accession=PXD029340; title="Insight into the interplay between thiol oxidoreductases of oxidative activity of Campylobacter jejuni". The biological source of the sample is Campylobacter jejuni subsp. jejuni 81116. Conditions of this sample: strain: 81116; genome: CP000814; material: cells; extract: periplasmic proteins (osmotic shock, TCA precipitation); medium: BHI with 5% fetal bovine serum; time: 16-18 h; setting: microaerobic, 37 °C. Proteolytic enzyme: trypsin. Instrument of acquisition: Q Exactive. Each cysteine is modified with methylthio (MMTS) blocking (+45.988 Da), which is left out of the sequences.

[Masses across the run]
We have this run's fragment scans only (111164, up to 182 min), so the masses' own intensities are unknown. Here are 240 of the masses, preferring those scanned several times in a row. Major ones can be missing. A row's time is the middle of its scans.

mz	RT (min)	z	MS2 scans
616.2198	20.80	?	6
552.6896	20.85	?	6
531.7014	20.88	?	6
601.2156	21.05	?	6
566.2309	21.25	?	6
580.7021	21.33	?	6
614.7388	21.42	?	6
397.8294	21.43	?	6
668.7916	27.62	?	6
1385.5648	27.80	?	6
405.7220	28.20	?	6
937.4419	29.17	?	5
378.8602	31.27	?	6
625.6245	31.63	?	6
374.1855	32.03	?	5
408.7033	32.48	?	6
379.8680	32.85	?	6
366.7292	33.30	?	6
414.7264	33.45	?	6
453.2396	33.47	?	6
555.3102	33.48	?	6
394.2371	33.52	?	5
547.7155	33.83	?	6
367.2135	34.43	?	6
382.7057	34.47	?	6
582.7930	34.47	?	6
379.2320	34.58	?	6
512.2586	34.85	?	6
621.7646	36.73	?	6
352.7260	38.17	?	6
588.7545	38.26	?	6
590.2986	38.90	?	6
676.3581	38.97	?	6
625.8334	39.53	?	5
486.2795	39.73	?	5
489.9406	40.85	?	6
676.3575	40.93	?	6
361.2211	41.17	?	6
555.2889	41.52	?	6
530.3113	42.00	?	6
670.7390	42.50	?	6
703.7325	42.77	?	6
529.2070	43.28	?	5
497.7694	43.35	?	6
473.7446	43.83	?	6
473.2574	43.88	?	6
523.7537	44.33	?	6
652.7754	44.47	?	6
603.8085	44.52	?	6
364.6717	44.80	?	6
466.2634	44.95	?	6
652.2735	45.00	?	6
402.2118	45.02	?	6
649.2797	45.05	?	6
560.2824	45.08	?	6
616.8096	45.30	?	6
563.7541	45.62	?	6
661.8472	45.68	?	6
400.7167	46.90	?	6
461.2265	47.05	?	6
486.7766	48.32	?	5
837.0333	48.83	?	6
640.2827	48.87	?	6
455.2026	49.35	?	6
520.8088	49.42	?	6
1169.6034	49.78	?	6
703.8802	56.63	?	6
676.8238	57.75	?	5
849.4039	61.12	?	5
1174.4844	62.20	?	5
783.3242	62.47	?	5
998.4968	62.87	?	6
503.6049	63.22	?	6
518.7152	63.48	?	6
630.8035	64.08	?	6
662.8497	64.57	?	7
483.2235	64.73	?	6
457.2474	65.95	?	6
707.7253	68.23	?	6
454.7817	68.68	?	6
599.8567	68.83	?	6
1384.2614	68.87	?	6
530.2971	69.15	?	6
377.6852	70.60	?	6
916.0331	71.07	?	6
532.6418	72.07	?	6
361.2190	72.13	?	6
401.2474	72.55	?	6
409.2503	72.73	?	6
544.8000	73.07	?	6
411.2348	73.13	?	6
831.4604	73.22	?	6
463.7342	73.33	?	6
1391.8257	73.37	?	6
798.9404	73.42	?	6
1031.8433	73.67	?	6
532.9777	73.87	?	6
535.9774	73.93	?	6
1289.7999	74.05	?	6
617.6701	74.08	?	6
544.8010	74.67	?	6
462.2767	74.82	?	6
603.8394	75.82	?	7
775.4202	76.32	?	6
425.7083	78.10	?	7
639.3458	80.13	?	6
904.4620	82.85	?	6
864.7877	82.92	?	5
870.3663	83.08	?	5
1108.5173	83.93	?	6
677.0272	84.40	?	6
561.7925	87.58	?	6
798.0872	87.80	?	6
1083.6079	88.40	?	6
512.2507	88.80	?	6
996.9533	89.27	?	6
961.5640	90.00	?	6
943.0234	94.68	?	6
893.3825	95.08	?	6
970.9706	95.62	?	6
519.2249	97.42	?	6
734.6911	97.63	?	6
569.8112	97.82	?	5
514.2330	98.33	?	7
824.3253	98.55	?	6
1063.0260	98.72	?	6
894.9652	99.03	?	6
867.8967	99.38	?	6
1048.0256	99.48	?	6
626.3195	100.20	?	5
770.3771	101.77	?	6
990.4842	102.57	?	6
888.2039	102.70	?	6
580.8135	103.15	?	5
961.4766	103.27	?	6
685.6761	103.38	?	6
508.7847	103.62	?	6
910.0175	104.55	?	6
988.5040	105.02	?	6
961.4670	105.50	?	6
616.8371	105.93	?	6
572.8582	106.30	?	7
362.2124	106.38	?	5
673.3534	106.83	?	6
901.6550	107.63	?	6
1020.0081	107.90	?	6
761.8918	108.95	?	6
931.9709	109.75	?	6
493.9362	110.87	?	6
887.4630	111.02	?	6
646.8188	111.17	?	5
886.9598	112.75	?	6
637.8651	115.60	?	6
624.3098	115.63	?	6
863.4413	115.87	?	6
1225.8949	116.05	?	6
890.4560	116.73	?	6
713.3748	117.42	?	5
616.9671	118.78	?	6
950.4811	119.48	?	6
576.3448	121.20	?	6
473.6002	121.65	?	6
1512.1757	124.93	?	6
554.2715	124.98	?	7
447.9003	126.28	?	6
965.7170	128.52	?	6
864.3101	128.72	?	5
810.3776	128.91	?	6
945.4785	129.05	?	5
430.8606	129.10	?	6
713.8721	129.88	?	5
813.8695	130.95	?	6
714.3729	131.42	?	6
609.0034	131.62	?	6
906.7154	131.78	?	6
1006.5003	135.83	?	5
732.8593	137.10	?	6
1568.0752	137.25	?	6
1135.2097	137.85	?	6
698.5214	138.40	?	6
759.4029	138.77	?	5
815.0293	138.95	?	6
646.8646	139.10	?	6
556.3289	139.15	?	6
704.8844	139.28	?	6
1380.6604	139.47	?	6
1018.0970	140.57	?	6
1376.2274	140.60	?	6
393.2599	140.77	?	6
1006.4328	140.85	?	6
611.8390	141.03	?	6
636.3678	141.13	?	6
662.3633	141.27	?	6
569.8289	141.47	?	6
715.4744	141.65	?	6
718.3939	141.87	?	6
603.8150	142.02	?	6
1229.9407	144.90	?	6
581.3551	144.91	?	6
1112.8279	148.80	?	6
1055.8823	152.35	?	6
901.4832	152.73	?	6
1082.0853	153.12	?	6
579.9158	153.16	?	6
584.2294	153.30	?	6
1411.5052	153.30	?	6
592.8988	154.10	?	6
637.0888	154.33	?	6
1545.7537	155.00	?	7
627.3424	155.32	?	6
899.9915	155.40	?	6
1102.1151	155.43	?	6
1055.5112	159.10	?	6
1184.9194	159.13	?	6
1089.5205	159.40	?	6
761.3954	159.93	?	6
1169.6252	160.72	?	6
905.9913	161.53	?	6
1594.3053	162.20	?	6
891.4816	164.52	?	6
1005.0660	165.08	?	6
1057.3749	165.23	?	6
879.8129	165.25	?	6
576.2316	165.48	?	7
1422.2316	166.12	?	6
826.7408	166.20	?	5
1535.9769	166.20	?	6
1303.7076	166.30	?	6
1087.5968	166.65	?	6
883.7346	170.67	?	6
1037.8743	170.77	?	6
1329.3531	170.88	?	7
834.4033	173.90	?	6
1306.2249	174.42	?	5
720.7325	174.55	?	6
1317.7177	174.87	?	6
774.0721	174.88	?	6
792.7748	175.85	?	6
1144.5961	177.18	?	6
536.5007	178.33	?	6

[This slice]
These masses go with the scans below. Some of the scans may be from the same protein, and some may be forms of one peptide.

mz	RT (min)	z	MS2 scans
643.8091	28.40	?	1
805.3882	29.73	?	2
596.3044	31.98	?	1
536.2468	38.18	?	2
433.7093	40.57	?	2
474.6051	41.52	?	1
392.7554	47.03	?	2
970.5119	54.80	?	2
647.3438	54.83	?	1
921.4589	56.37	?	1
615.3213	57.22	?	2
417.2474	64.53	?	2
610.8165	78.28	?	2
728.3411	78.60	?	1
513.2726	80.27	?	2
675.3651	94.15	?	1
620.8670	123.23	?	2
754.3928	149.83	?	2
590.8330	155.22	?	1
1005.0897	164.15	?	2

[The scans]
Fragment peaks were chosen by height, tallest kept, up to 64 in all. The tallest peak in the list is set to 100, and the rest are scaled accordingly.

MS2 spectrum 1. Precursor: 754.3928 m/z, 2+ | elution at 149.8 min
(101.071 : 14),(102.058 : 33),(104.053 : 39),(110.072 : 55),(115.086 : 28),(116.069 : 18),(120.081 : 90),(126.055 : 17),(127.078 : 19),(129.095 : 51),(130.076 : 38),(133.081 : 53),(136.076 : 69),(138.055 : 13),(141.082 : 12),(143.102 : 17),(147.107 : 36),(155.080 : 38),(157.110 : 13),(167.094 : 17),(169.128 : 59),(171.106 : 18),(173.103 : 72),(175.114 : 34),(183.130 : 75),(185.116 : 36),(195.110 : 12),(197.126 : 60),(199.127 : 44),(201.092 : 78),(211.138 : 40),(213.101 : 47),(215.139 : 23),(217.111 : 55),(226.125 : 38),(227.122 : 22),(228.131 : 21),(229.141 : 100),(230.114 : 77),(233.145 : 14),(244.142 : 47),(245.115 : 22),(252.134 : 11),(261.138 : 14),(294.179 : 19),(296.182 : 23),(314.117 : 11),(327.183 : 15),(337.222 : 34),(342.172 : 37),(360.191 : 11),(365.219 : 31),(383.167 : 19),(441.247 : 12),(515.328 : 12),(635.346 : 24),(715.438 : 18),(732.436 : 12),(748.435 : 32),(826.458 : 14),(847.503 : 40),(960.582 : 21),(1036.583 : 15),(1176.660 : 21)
Top hit: EAMSEIVLNNLFK (90%)
Explained peaks:
imm M: 104.053
imm F: 120.081
y(2): 294.179
b(3)-H2O: 314.117
y(5): 635.346
y(6): 748.435
y(7): 847.503
y(8): 960.582
y(10): 1176.660

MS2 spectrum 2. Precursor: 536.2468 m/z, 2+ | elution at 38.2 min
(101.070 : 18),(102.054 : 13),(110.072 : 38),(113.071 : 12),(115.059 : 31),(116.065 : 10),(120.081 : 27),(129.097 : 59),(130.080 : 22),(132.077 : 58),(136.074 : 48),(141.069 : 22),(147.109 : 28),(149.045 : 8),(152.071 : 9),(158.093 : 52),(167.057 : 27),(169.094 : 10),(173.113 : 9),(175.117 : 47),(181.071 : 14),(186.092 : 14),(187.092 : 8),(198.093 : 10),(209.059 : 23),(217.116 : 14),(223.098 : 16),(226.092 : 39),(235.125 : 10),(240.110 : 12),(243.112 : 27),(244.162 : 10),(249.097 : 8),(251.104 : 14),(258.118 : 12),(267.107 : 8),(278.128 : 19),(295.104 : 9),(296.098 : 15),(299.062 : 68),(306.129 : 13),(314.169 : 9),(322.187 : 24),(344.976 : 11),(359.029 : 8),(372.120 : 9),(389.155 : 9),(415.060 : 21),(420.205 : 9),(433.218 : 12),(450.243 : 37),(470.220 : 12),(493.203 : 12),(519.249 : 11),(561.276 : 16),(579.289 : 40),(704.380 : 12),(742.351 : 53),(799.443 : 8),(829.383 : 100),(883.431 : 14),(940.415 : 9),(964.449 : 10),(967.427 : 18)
Top hit: NQSYEQFR (99%)
Explained peaks:
imm Q: 101.070
imm E: 102.054
imm F: 120.081
imm Y: 136.074
y(1)-NH3: 158.093
y(1): 175.117
b(2): 243.112
y(2): 322.187
y(3)-NH3: 433.218
y(3): 450.243
y(7)-H2O²⁺: 470.220
b(4): 493.203
y(4)-H2O: 561.276
y(4): 579.289
y(5): 742.351
y(6): 829.383
y(7)-NH3: 940.415

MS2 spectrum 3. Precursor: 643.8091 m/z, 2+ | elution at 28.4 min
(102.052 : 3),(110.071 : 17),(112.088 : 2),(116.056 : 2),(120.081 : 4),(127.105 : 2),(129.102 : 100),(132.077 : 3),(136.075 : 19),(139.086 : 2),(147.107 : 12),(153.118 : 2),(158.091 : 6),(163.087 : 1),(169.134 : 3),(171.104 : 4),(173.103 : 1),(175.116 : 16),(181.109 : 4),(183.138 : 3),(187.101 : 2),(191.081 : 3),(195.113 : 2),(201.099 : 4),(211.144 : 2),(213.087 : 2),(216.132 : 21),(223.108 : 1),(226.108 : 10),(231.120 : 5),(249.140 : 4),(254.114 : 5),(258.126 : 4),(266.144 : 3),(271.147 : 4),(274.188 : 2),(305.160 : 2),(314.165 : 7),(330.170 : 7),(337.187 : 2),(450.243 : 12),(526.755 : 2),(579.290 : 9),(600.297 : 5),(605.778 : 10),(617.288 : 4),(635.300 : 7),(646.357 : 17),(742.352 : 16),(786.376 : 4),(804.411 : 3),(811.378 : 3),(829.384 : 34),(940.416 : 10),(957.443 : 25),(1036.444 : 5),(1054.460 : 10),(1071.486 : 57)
Relative to scan 2, the neutral mass is about 215.12 Da heavier. Recurring here: that scan's y(1), y(3), y(4), y(5) and y(6).
Top hit: SKNQSYEQFR (99%)
Explained peaks:
imm R-NH3: 112.088
imm F: 120.081
imm Y: 136.075
y(1)-NH3: 158.091
y(1): 175.116
b(2): 216.132
y(2)-NH3: 305.160
y(3): 450.243
y(4): 579.290
y(9)²⁺: 600.297
precursor-NH3²⁺: 635.300
y(5): 742.352
y(6)-H2O: 811.378
y(6): 829.384
y(7)-NH3: 940.416
y(7): 957.443
y(8)-NH3: 1054.460
y(8): 1071.486

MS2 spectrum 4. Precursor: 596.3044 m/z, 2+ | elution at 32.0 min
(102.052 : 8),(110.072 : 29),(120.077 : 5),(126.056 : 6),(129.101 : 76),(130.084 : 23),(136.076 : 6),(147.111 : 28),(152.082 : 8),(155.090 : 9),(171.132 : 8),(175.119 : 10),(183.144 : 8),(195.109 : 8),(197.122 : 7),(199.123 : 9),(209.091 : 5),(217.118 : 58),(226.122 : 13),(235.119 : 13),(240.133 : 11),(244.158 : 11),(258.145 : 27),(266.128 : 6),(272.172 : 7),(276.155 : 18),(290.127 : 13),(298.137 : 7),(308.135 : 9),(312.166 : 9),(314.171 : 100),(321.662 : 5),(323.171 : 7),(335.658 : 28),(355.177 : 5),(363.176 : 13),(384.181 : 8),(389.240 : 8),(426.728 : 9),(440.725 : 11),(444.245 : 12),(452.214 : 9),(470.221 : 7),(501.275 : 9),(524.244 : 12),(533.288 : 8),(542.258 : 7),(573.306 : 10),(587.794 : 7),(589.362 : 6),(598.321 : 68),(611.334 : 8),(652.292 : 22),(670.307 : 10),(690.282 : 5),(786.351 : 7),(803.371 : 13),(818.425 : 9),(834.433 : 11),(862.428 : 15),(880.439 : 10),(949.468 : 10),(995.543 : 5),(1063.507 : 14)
Top hit: KNMNDSLIEK (99%)
Explained peaks:
y(1)-H2O: 129.101
y(1): 147.111
b(2)-NH3: 226.122
y(2)-H2O: 258.145
y(2): 276.155
y(3): 389.240
b(4)-H2O: 470.221
precursor-NH3²⁺: 587.794
b(6): 690.282
b(7)-NH3: 786.351
b(7): 803.371
y(7): 818.425
y(8): 949.468
y(9): 1063.507

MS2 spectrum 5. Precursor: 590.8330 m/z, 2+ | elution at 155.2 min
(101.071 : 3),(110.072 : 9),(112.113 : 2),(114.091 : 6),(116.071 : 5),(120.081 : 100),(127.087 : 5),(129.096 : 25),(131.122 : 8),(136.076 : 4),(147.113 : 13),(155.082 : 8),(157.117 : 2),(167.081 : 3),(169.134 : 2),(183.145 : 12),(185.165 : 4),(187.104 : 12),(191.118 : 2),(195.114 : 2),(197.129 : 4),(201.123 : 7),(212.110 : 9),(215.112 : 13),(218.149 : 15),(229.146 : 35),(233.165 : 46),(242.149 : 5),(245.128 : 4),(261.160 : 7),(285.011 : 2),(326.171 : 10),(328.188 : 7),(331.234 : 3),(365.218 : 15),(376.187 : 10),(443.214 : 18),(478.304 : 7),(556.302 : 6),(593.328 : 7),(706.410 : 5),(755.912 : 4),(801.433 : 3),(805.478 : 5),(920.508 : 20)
Top hit: FIDVIDIFAK (99%)
Explained peaks:
imm F: 120.081
y(1): 147.113
y(2)-NH3: 201.123
y(2): 218.149
a(2): 233.165
b(2): 261.160
internal-IDV: 328.188
y(3): 365.218
b(3): 376.187
internal-DVID: 443.214
y(4): 478.304
y(5): 593.328
y(6): 706.410
y(7): 805.478
y(8): 920.508

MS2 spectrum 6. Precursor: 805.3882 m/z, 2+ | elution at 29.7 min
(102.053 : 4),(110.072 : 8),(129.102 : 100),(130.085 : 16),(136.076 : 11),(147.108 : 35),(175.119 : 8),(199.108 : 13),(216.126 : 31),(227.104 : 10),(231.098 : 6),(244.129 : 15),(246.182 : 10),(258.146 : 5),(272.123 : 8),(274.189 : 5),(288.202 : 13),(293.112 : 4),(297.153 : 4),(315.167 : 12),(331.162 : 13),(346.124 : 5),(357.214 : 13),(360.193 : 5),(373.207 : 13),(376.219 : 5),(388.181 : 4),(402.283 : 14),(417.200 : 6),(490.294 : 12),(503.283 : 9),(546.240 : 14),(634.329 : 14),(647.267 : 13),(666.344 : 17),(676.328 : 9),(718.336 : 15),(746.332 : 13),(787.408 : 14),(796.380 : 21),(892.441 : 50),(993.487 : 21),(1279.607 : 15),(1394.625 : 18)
Top hit: SKDGTQTPEYEQVK (99%)
Explained peaks:
y(1)-H2O: 129.102
y(1)-NH3: 130.085
imm Y: 136.076
b(2)-NH3: 199.108
y(2): 246.182
b(3): 331.162
y(3)-NH3: 357.214
b(4): 388.181
y(4): 503.283
internal-PEYEQ: 647.267
y(5): 666.344
b(7): 718.336
internal-PEYEQV: 746.332
precursor-H2O²⁺: 796.380
y(7): 892.441
y(8): 993.487
y(11): 1279.607
y(12): 1394.625

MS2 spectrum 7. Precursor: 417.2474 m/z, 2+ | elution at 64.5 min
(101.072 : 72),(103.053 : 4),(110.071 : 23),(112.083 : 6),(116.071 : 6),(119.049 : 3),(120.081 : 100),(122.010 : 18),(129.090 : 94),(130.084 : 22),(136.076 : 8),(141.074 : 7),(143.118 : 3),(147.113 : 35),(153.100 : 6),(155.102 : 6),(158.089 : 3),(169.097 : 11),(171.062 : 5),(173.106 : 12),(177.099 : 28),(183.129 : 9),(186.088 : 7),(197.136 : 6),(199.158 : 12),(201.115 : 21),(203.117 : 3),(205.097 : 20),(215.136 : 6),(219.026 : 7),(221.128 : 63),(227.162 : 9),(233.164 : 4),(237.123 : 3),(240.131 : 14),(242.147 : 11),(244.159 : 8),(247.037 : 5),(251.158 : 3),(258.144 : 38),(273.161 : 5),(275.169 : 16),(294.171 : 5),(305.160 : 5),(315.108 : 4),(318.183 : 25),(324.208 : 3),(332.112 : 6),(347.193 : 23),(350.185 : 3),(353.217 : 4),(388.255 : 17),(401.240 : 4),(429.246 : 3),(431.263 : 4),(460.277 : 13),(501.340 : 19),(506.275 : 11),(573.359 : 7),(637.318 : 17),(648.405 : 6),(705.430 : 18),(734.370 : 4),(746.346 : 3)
Top hit: GAGFLLQK (99%)
Explained peaks:
a(2): 101.072
imm F: 120.081
y(1)-NH3: 130.084
y(1): 147.113
a(3): 158.089
b(3): 186.088
y(2)-NH3: 258.144
y(2): 275.169
internal-GFL: 318.183
y(6)²⁺: 353.217
y(3): 388.255
internal-GFLL: 431.263
y(4): 501.340
y(5): 648.405
y(6): 705.430

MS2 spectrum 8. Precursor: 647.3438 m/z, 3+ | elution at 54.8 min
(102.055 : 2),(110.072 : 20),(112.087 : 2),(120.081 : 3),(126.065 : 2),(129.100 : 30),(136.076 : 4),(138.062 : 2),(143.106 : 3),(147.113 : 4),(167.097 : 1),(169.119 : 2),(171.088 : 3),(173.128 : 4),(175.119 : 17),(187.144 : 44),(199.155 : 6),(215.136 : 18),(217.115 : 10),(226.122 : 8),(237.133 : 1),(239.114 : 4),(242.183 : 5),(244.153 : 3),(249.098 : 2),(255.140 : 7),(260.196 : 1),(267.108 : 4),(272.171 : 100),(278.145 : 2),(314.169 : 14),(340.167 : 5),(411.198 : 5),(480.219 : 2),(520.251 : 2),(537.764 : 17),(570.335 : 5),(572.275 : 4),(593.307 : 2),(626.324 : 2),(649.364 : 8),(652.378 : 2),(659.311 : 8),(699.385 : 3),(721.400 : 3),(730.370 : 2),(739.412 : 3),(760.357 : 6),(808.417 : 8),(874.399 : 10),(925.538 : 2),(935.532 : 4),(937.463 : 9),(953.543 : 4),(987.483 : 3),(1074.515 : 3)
Top hit: TILKPQNASLNTSNADPR (99%)
Explained peaks:
imm R-NH3: 112.087
y(1): 175.119
a(2): 187.144
b(2): 215.136
y(2): 272.171
internal-PQNA: 411.198
y(10)²⁺: 537.764
y(5): 572.275
y(6): 659.311
y(7): 760.357
y(8): 874.399
b(9)-H2O: 935.532
b(9): 953.543
y(9): 987.483
y(10): 1074.515

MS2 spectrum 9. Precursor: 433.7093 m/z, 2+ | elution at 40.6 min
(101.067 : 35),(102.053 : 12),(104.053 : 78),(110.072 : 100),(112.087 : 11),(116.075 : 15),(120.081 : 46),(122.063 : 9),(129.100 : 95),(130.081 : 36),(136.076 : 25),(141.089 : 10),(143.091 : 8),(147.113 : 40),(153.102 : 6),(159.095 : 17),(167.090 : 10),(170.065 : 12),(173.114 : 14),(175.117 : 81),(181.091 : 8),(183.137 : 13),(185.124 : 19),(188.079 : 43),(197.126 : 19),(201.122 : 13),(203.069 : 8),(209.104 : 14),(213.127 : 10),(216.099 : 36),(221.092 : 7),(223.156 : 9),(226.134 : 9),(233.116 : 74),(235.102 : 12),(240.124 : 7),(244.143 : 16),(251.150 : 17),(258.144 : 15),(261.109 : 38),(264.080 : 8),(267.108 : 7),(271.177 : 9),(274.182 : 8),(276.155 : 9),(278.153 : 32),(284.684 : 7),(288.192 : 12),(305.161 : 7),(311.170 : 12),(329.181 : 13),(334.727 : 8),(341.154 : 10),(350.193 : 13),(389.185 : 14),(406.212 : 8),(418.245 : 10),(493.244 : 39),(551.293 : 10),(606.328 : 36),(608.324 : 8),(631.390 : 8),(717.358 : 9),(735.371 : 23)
Top hit: MEISQMK (95%)
Explained peaks:
imm M: 104.053
y(1): 147.113
y(2): 278.153
internal-ISQ-H2O: 311.170
internal-ISQ: 329.181
y(3)-NH3: 389.185
y(3): 406.212
y(4): 493.244
y(5): 606.328
y(6)-H2O: 717.358
y(6): 735.371

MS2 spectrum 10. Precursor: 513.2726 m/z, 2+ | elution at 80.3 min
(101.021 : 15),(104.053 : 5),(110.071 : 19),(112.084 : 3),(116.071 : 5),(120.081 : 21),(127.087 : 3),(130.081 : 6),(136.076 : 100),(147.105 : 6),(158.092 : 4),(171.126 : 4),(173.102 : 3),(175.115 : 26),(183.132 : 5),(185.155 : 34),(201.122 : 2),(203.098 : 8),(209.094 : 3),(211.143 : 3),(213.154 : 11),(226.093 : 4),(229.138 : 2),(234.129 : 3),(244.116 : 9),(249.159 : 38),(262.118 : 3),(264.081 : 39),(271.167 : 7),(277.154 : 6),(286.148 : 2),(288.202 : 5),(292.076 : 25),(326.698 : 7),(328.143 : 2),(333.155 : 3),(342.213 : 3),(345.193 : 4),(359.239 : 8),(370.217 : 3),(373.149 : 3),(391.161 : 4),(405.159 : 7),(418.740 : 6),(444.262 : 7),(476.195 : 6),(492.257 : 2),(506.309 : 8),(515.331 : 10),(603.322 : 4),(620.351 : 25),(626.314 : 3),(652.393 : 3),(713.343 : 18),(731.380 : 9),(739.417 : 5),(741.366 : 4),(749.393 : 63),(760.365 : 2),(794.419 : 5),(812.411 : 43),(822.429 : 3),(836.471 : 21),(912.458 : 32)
Top hit: LYENFALR (99%)
Explained peaks:
imm F: 120.081
imm Y: 136.076
y(1)-NH3: 158.092
a(2): 249.159
internal-NF: 262.118
b(2): 277.154
y(2): 288.202
internal-NFA: 333.155
y(3)-NH3: 342.213
y(3): 359.239
internal-ENF-H2O: 373.149
internal-ENF: 391.161
y(4): 506.309
y(5)-NH3: 603.322
y(5): 620.351
y(6)-H2O: 731.380
y(6): 749.393
y(7): 912.458

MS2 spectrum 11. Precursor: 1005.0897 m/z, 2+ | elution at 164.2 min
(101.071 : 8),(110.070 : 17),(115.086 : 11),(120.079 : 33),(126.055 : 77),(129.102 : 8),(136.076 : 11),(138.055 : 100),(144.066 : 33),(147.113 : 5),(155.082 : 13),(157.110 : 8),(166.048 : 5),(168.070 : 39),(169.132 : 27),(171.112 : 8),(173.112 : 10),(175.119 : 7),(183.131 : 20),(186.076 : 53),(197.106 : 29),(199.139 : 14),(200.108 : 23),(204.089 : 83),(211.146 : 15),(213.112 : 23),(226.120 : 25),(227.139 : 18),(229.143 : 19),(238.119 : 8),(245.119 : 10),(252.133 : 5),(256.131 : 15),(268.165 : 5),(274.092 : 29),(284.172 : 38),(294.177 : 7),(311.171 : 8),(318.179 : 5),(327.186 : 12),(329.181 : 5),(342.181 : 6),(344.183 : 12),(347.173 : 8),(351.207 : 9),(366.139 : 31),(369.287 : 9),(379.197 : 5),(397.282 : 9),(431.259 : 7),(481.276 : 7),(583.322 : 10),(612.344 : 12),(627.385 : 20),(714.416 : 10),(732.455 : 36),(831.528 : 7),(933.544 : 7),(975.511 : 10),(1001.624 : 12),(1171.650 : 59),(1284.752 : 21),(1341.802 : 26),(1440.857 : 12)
Top hit: LLGLLSQIPVGGFSPVLNGK (90%)
Explained peaks:
imm Q: 101.071
imm F: 120.079
y(1)-H2O: 129.102
y(1): 147.113
y(3): 318.179
a(4): 369.287
b(4): 397.282
y(4): 431.259
y(6): 627.385
y(7): 714.416
y(12): 1171.650
y(13): 1284.752

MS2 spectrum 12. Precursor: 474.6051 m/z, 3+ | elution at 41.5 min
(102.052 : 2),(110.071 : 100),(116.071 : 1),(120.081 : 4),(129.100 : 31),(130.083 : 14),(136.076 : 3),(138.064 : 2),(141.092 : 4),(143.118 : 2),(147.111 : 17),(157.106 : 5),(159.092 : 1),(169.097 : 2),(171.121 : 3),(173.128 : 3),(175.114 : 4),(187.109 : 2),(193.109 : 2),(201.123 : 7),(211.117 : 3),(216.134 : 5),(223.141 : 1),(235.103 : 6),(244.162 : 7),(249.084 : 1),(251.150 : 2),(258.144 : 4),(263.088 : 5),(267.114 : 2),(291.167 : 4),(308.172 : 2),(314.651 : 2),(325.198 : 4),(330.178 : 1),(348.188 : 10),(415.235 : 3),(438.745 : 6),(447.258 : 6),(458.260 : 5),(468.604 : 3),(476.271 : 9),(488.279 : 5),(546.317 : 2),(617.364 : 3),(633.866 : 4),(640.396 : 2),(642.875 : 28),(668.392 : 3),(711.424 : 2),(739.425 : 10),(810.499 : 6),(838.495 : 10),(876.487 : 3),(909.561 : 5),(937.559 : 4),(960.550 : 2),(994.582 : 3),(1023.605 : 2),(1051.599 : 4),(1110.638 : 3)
Top hit: HPARPFVAVVGGSK (99%)
Explained peaks:
imm H: 110.071
imm F: 120.081
y(1): 147.111
internal-PA: 169.097
y(2)-H2O: 216.134
y(3): 291.167
internal-PAR: 325.198
y(4)-H2O: 330.178
y(4): 348.188
internal-PFVA: 415.235
b(8)²⁺: 438.745
y(5): 447.258
precursor-H2O³⁺: 468.604
b(9)²⁺: 488.279
y(6): 546.317
y(7): 617.364
y(13)-H2O²⁺: 633.866
y(13)²⁺: 642.875
internal-PARPFV: 668.392
b(8): 876.487
y(10): 960.550

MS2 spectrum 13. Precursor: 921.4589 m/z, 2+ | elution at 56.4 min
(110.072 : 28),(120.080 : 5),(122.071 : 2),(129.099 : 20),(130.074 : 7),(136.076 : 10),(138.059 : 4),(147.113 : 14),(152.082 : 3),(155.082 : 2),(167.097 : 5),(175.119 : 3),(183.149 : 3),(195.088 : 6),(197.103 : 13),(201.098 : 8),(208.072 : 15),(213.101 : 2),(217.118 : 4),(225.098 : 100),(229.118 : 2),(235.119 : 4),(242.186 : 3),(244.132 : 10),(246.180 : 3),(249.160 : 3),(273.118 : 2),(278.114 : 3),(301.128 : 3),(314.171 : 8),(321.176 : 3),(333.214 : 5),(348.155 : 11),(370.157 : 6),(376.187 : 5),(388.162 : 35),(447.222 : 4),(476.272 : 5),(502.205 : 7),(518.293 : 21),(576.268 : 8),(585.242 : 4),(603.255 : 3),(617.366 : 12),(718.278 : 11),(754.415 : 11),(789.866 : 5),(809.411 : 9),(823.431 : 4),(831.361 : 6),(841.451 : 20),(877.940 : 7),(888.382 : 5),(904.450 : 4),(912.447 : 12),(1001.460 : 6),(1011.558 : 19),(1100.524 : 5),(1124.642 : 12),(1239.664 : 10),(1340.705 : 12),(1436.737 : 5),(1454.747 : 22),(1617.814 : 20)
Top hit: SHYNTDLGISHVGQSVK (99%)
Explained peaks:
imm H: 110.072
imm Y: 136.076
y(1): 147.113
a(2): 197.103
b(2): 225.098
internal-DL: 229.118
y(2): 246.180
internal-GQS: 273.118
internal-YN: 278.114
internal-HY: 301.128
y(3): 333.214
b(3): 388.162
b(4): 502.205
y(5): 518.293
b(5)-H2O: 585.242
b(5): 603.255
y(6): 617.366
b(6): 718.278
y(7): 754.415
b(15)-H2O²⁺: 789.866
y(15)²⁺: 809.411
y(8)-H2O: 823.431
b(7): 831.361
y(8): 841.451
y(16)²⁺: 877.940
b(8): 888.382
precursor-H2O²⁺: 912.447
b(9): 1001.460
y(10): 1011.558
y(11): 1124.642
y(12): 1239.664
y(13): 1340.705
y(14)-H2O: 1436.737
y(14): 1454.747
y(15): 1617.814

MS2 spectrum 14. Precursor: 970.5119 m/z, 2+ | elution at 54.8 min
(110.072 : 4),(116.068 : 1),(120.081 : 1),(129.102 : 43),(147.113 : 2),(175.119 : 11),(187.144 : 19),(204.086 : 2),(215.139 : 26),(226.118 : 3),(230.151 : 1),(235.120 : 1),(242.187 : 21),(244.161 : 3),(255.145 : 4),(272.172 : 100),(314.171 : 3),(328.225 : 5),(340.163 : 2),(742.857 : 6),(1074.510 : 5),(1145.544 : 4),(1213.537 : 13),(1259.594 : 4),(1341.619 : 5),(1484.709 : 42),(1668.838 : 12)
The same neutral mass as scan 8, in a different charge state and at about the same time. Shared peaks include that scan's b(2), y(1), y(2) and y(10).
Top hit: TILKPQNASLNTSNADPR (90%)
Explained peaks:
y(1): 175.119
a(2): 187.144
b(2): 215.139
internal-PQ: 226.118
internal-LK: 242.187
y(2)-NH3: 255.145
y(2): 272.172
b(3): 328.225
internal-PQN: 340.163
y(14)²⁺: 742.857
y(10): 1074.510
y(11): 1145.544
y(12): 1259.594
y(14): 1484.709
b(16): 1668.838

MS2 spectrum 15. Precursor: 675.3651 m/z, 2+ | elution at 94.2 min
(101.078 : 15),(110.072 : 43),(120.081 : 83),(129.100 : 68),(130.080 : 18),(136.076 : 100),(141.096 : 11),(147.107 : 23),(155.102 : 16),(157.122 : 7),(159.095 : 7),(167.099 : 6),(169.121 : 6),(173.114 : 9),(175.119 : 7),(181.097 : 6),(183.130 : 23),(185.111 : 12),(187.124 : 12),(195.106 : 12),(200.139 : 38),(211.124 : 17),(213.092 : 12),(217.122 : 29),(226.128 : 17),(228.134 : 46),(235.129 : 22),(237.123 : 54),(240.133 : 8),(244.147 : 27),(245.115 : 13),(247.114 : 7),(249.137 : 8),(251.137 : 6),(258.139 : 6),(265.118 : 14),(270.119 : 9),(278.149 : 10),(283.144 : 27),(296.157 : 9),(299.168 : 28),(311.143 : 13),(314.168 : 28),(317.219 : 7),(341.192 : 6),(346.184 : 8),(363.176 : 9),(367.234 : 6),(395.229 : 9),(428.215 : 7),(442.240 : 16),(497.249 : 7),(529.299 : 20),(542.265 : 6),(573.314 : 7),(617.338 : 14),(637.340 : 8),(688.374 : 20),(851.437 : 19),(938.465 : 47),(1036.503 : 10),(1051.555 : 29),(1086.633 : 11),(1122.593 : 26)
Top hit: NLALSYASAIGGGR (90%)
Explained peaks:
imm Y: 136.076
y(1): 175.119
a(2): 200.139
b(2): 228.134
b(3): 299.168
y(4): 346.184
b(4)-NH3: 395.229
y(5)-NH3: 442.240
y(7): 617.338
y(8): 688.374
y(9): 851.437
y(10): 938.465
y(11): 1051.555
y(12): 1122.593

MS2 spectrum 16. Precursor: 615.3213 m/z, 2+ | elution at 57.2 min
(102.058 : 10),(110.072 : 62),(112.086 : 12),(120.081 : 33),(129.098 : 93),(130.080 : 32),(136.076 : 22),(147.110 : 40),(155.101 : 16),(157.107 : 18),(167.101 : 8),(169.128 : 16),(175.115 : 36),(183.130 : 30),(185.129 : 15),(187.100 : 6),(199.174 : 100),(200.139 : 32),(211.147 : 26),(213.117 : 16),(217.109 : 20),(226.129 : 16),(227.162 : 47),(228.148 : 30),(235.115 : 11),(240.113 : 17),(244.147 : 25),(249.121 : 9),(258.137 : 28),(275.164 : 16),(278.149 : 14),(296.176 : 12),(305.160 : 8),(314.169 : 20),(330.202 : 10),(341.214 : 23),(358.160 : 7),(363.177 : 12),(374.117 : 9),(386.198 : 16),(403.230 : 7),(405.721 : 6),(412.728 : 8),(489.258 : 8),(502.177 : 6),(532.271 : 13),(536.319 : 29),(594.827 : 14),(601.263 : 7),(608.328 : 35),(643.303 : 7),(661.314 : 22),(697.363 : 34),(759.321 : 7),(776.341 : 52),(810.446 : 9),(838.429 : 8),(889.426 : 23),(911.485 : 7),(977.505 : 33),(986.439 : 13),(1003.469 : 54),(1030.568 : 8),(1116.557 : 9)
Top hit: LLNIDEEQQK (99%)
Explained peaks:
b(3): 341.214
y(3)-NH3: 386.198
y(3): 403.230
y(4): 532.271
y(5)-H2O: 643.303
y(5): 661.314
y(6)-NH3: 759.321
y(6): 776.341
y(7): 889.426
y(8)-NH3: 986.439
y(8): 1003.469
y(9): 1116.557

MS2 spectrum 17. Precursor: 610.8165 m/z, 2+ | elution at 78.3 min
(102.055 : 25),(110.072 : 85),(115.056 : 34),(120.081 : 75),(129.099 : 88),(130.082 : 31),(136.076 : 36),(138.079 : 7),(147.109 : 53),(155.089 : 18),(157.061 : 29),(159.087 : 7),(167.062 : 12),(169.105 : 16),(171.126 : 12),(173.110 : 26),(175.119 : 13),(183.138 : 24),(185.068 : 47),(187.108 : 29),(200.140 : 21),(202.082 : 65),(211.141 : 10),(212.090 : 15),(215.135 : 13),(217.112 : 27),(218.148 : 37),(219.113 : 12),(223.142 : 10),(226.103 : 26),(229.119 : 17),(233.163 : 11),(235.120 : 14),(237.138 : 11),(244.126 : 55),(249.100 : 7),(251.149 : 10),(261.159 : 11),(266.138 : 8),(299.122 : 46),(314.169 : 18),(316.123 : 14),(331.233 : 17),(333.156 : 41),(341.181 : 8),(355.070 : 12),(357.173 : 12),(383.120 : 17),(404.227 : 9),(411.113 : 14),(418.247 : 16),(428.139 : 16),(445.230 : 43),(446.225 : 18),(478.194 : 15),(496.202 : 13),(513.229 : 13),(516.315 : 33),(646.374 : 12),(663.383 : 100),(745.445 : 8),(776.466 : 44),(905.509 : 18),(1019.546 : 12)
Top hit: SNNEIFANIAK (99%)
Explained peaks:
imm E: 102.055
imm F: 120.081
y(2)-H2O: 200.140
b(2): 202.082
y(2): 218.148
b(3): 316.123
y(3): 331.233
internal-FAN: 333.156
b(4)-NH3: 428.139
y(5): 516.315
y(6): 663.383
y(7): 776.466
y(8): 905.509
y(9): 1019.546

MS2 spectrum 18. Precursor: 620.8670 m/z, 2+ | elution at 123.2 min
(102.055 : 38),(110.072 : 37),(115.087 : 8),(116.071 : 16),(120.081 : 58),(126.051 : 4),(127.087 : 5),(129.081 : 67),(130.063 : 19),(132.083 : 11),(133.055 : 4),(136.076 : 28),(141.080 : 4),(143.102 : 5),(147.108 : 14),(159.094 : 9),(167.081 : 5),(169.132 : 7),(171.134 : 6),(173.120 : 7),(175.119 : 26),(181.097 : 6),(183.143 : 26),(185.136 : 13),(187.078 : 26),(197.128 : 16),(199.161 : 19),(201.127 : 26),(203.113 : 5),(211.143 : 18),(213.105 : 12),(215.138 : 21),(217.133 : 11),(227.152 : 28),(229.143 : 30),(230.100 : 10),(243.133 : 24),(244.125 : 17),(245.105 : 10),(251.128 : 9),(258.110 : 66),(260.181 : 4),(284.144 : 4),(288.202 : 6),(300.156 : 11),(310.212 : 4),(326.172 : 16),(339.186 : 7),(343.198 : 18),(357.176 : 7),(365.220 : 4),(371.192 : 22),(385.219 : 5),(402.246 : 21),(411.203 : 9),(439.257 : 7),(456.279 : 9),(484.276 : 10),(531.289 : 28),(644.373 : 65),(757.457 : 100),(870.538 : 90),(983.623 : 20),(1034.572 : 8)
Top hit: AGEILLLENLR (99%)
Explained peaks:
imm E: 102.055
y(1): 175.119
b(3): 258.110
y(2): 288.202
internal-GEI: 300.156
a(4): 343.198
internal-LEN: 357.176
b(4): 371.192
y(3)-NH3: 385.219
y(3): 402.246
a(5): 456.279
b(5): 484.276
y(4): 531.289
y(5): 644.373
y(6): 757.457
y(7): 870.538
y(8): 983.623

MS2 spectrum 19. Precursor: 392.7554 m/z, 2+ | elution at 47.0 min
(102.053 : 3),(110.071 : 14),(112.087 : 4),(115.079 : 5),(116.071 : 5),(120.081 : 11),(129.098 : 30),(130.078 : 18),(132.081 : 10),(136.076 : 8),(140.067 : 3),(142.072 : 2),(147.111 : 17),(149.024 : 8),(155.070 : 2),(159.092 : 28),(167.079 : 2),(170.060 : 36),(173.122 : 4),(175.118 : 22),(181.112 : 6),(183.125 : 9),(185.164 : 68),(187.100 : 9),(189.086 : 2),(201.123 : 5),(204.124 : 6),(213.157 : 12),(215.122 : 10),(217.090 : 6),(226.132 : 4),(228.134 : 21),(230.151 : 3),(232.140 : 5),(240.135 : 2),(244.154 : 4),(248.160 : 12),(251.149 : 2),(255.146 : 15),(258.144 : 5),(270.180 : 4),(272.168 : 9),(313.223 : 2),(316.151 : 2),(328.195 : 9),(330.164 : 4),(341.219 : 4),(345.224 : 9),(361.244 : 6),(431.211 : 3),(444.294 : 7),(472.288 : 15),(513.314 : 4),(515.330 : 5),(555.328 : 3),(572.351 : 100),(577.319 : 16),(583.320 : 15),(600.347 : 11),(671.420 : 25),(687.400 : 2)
Top hit: IVGAVIGR (99%)
Explained peaks:
imm R-NH3: 112.087
y(1): 175.118
a(2): 185.164
b(2): 213.157
internal-VGA: 228.134
y(2): 232.140
b(3): 270.180
a(4): 313.223
y(3)-NH3: 328.195
b(4): 341.219
y(3): 345.224
y(4): 444.294
y(5): 515.330
y(6)-NH3: 555.328
y(6): 572.351
y(7): 671.420

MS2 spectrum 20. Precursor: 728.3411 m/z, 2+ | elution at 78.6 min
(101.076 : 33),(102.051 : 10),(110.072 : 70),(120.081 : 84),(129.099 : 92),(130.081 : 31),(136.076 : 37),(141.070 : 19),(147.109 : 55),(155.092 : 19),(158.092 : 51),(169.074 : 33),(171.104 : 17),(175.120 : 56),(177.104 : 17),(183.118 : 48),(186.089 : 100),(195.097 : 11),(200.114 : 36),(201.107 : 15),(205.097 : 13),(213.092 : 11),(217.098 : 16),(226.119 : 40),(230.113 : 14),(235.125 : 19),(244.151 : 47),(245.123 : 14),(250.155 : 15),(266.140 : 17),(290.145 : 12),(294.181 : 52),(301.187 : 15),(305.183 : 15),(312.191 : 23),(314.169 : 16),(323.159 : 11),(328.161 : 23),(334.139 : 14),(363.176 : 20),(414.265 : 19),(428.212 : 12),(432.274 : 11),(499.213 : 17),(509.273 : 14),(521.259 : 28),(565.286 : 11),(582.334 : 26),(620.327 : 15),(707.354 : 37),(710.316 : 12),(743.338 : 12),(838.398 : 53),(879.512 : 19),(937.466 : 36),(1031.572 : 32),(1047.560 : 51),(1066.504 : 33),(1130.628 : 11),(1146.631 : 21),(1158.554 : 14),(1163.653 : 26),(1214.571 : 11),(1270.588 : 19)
Top hit: NAGFEVMSVSEASK (99%)
Explained peaks:
imm F: 120.081
a(2): 158.092
b(2): 186.089
y(3): 305.183
internal-GFE: 334.139
y(5): 521.259
y(6): 620.327
y(7): 707.354
y(8): 838.398
y(9): 937.466
y(10): 1066.504
y(12): 1270.588

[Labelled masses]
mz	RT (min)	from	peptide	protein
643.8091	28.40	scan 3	SKNQSYEQFR	salC
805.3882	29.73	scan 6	SKDGTQTPEYEQVK	salC
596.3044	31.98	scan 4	KNMNDSLIEK	ilvC
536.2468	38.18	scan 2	NQSYEQFR	salC
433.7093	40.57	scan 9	MEISQMK	salC
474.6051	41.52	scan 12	HPARPFVAVVGGSK	pgk
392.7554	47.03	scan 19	IVGAVIGR	gyrA
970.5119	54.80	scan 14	TILKPQNASLNTSNADPR	salC
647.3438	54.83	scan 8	TILKPQNASLNTSNADPR	salC
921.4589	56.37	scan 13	SHYNTDLGISHVGQSVK	aspS
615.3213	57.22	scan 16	LLNIDEEQQK	aspS
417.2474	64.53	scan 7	GAGFLLQK	pgk
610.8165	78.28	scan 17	SNNEIFANIAK	aspS
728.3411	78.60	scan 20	NAGFEVMSVSEASK	ilvC
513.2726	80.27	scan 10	LYENFALR	aspS
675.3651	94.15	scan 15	NLALSYASAIGGGR	ilvC
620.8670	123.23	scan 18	AGEILLLENLR	pgk
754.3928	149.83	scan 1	EAMSEIVLNNLFK	gyrA
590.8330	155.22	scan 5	FIDVIDIFAK	aspS
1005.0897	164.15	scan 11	LLGLLSQIPVGGFSPVLNGK	salC

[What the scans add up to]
- Scans 1 and 19: 2 peptides of DNA gyrase subunit A (gyrA, Q03470). These scans cover residues 72-79 and 311-323 of its 863 residues.
- Scans 2, 3, 6, 8, 9, 11 and 14: 6 peptides of Peptidylprolyl isomerase SalC (salC, A0A5T0SEP3). These scans cover residues 60-66, 101-110, 178-215 and 225-238 of its 271 residues.
- Scans 4, 15 and 20: 3 peptides of Ketol-acid reductoisomerase (NADP(+)) (ilvC, A8FL53). These scans cover residues 60-73, 164-177 and 308-317 of its 340 residues.
- Scans 5, 10, 13, 16 and 17: 5 peptides of Aspartate--tRNA(Asp/Asn) ligase (aspS, A8FL61). These scans cover residues 3-19, 136-143, 294-314 and 497-506 of its 583 residues.
- Scans 7, 12 and 18: 3 peptides of Phosphoglycerate kinase (pgk, A8FN77). These scans cover residues 109-119, 170-177 and 188-201 of its 400 residues.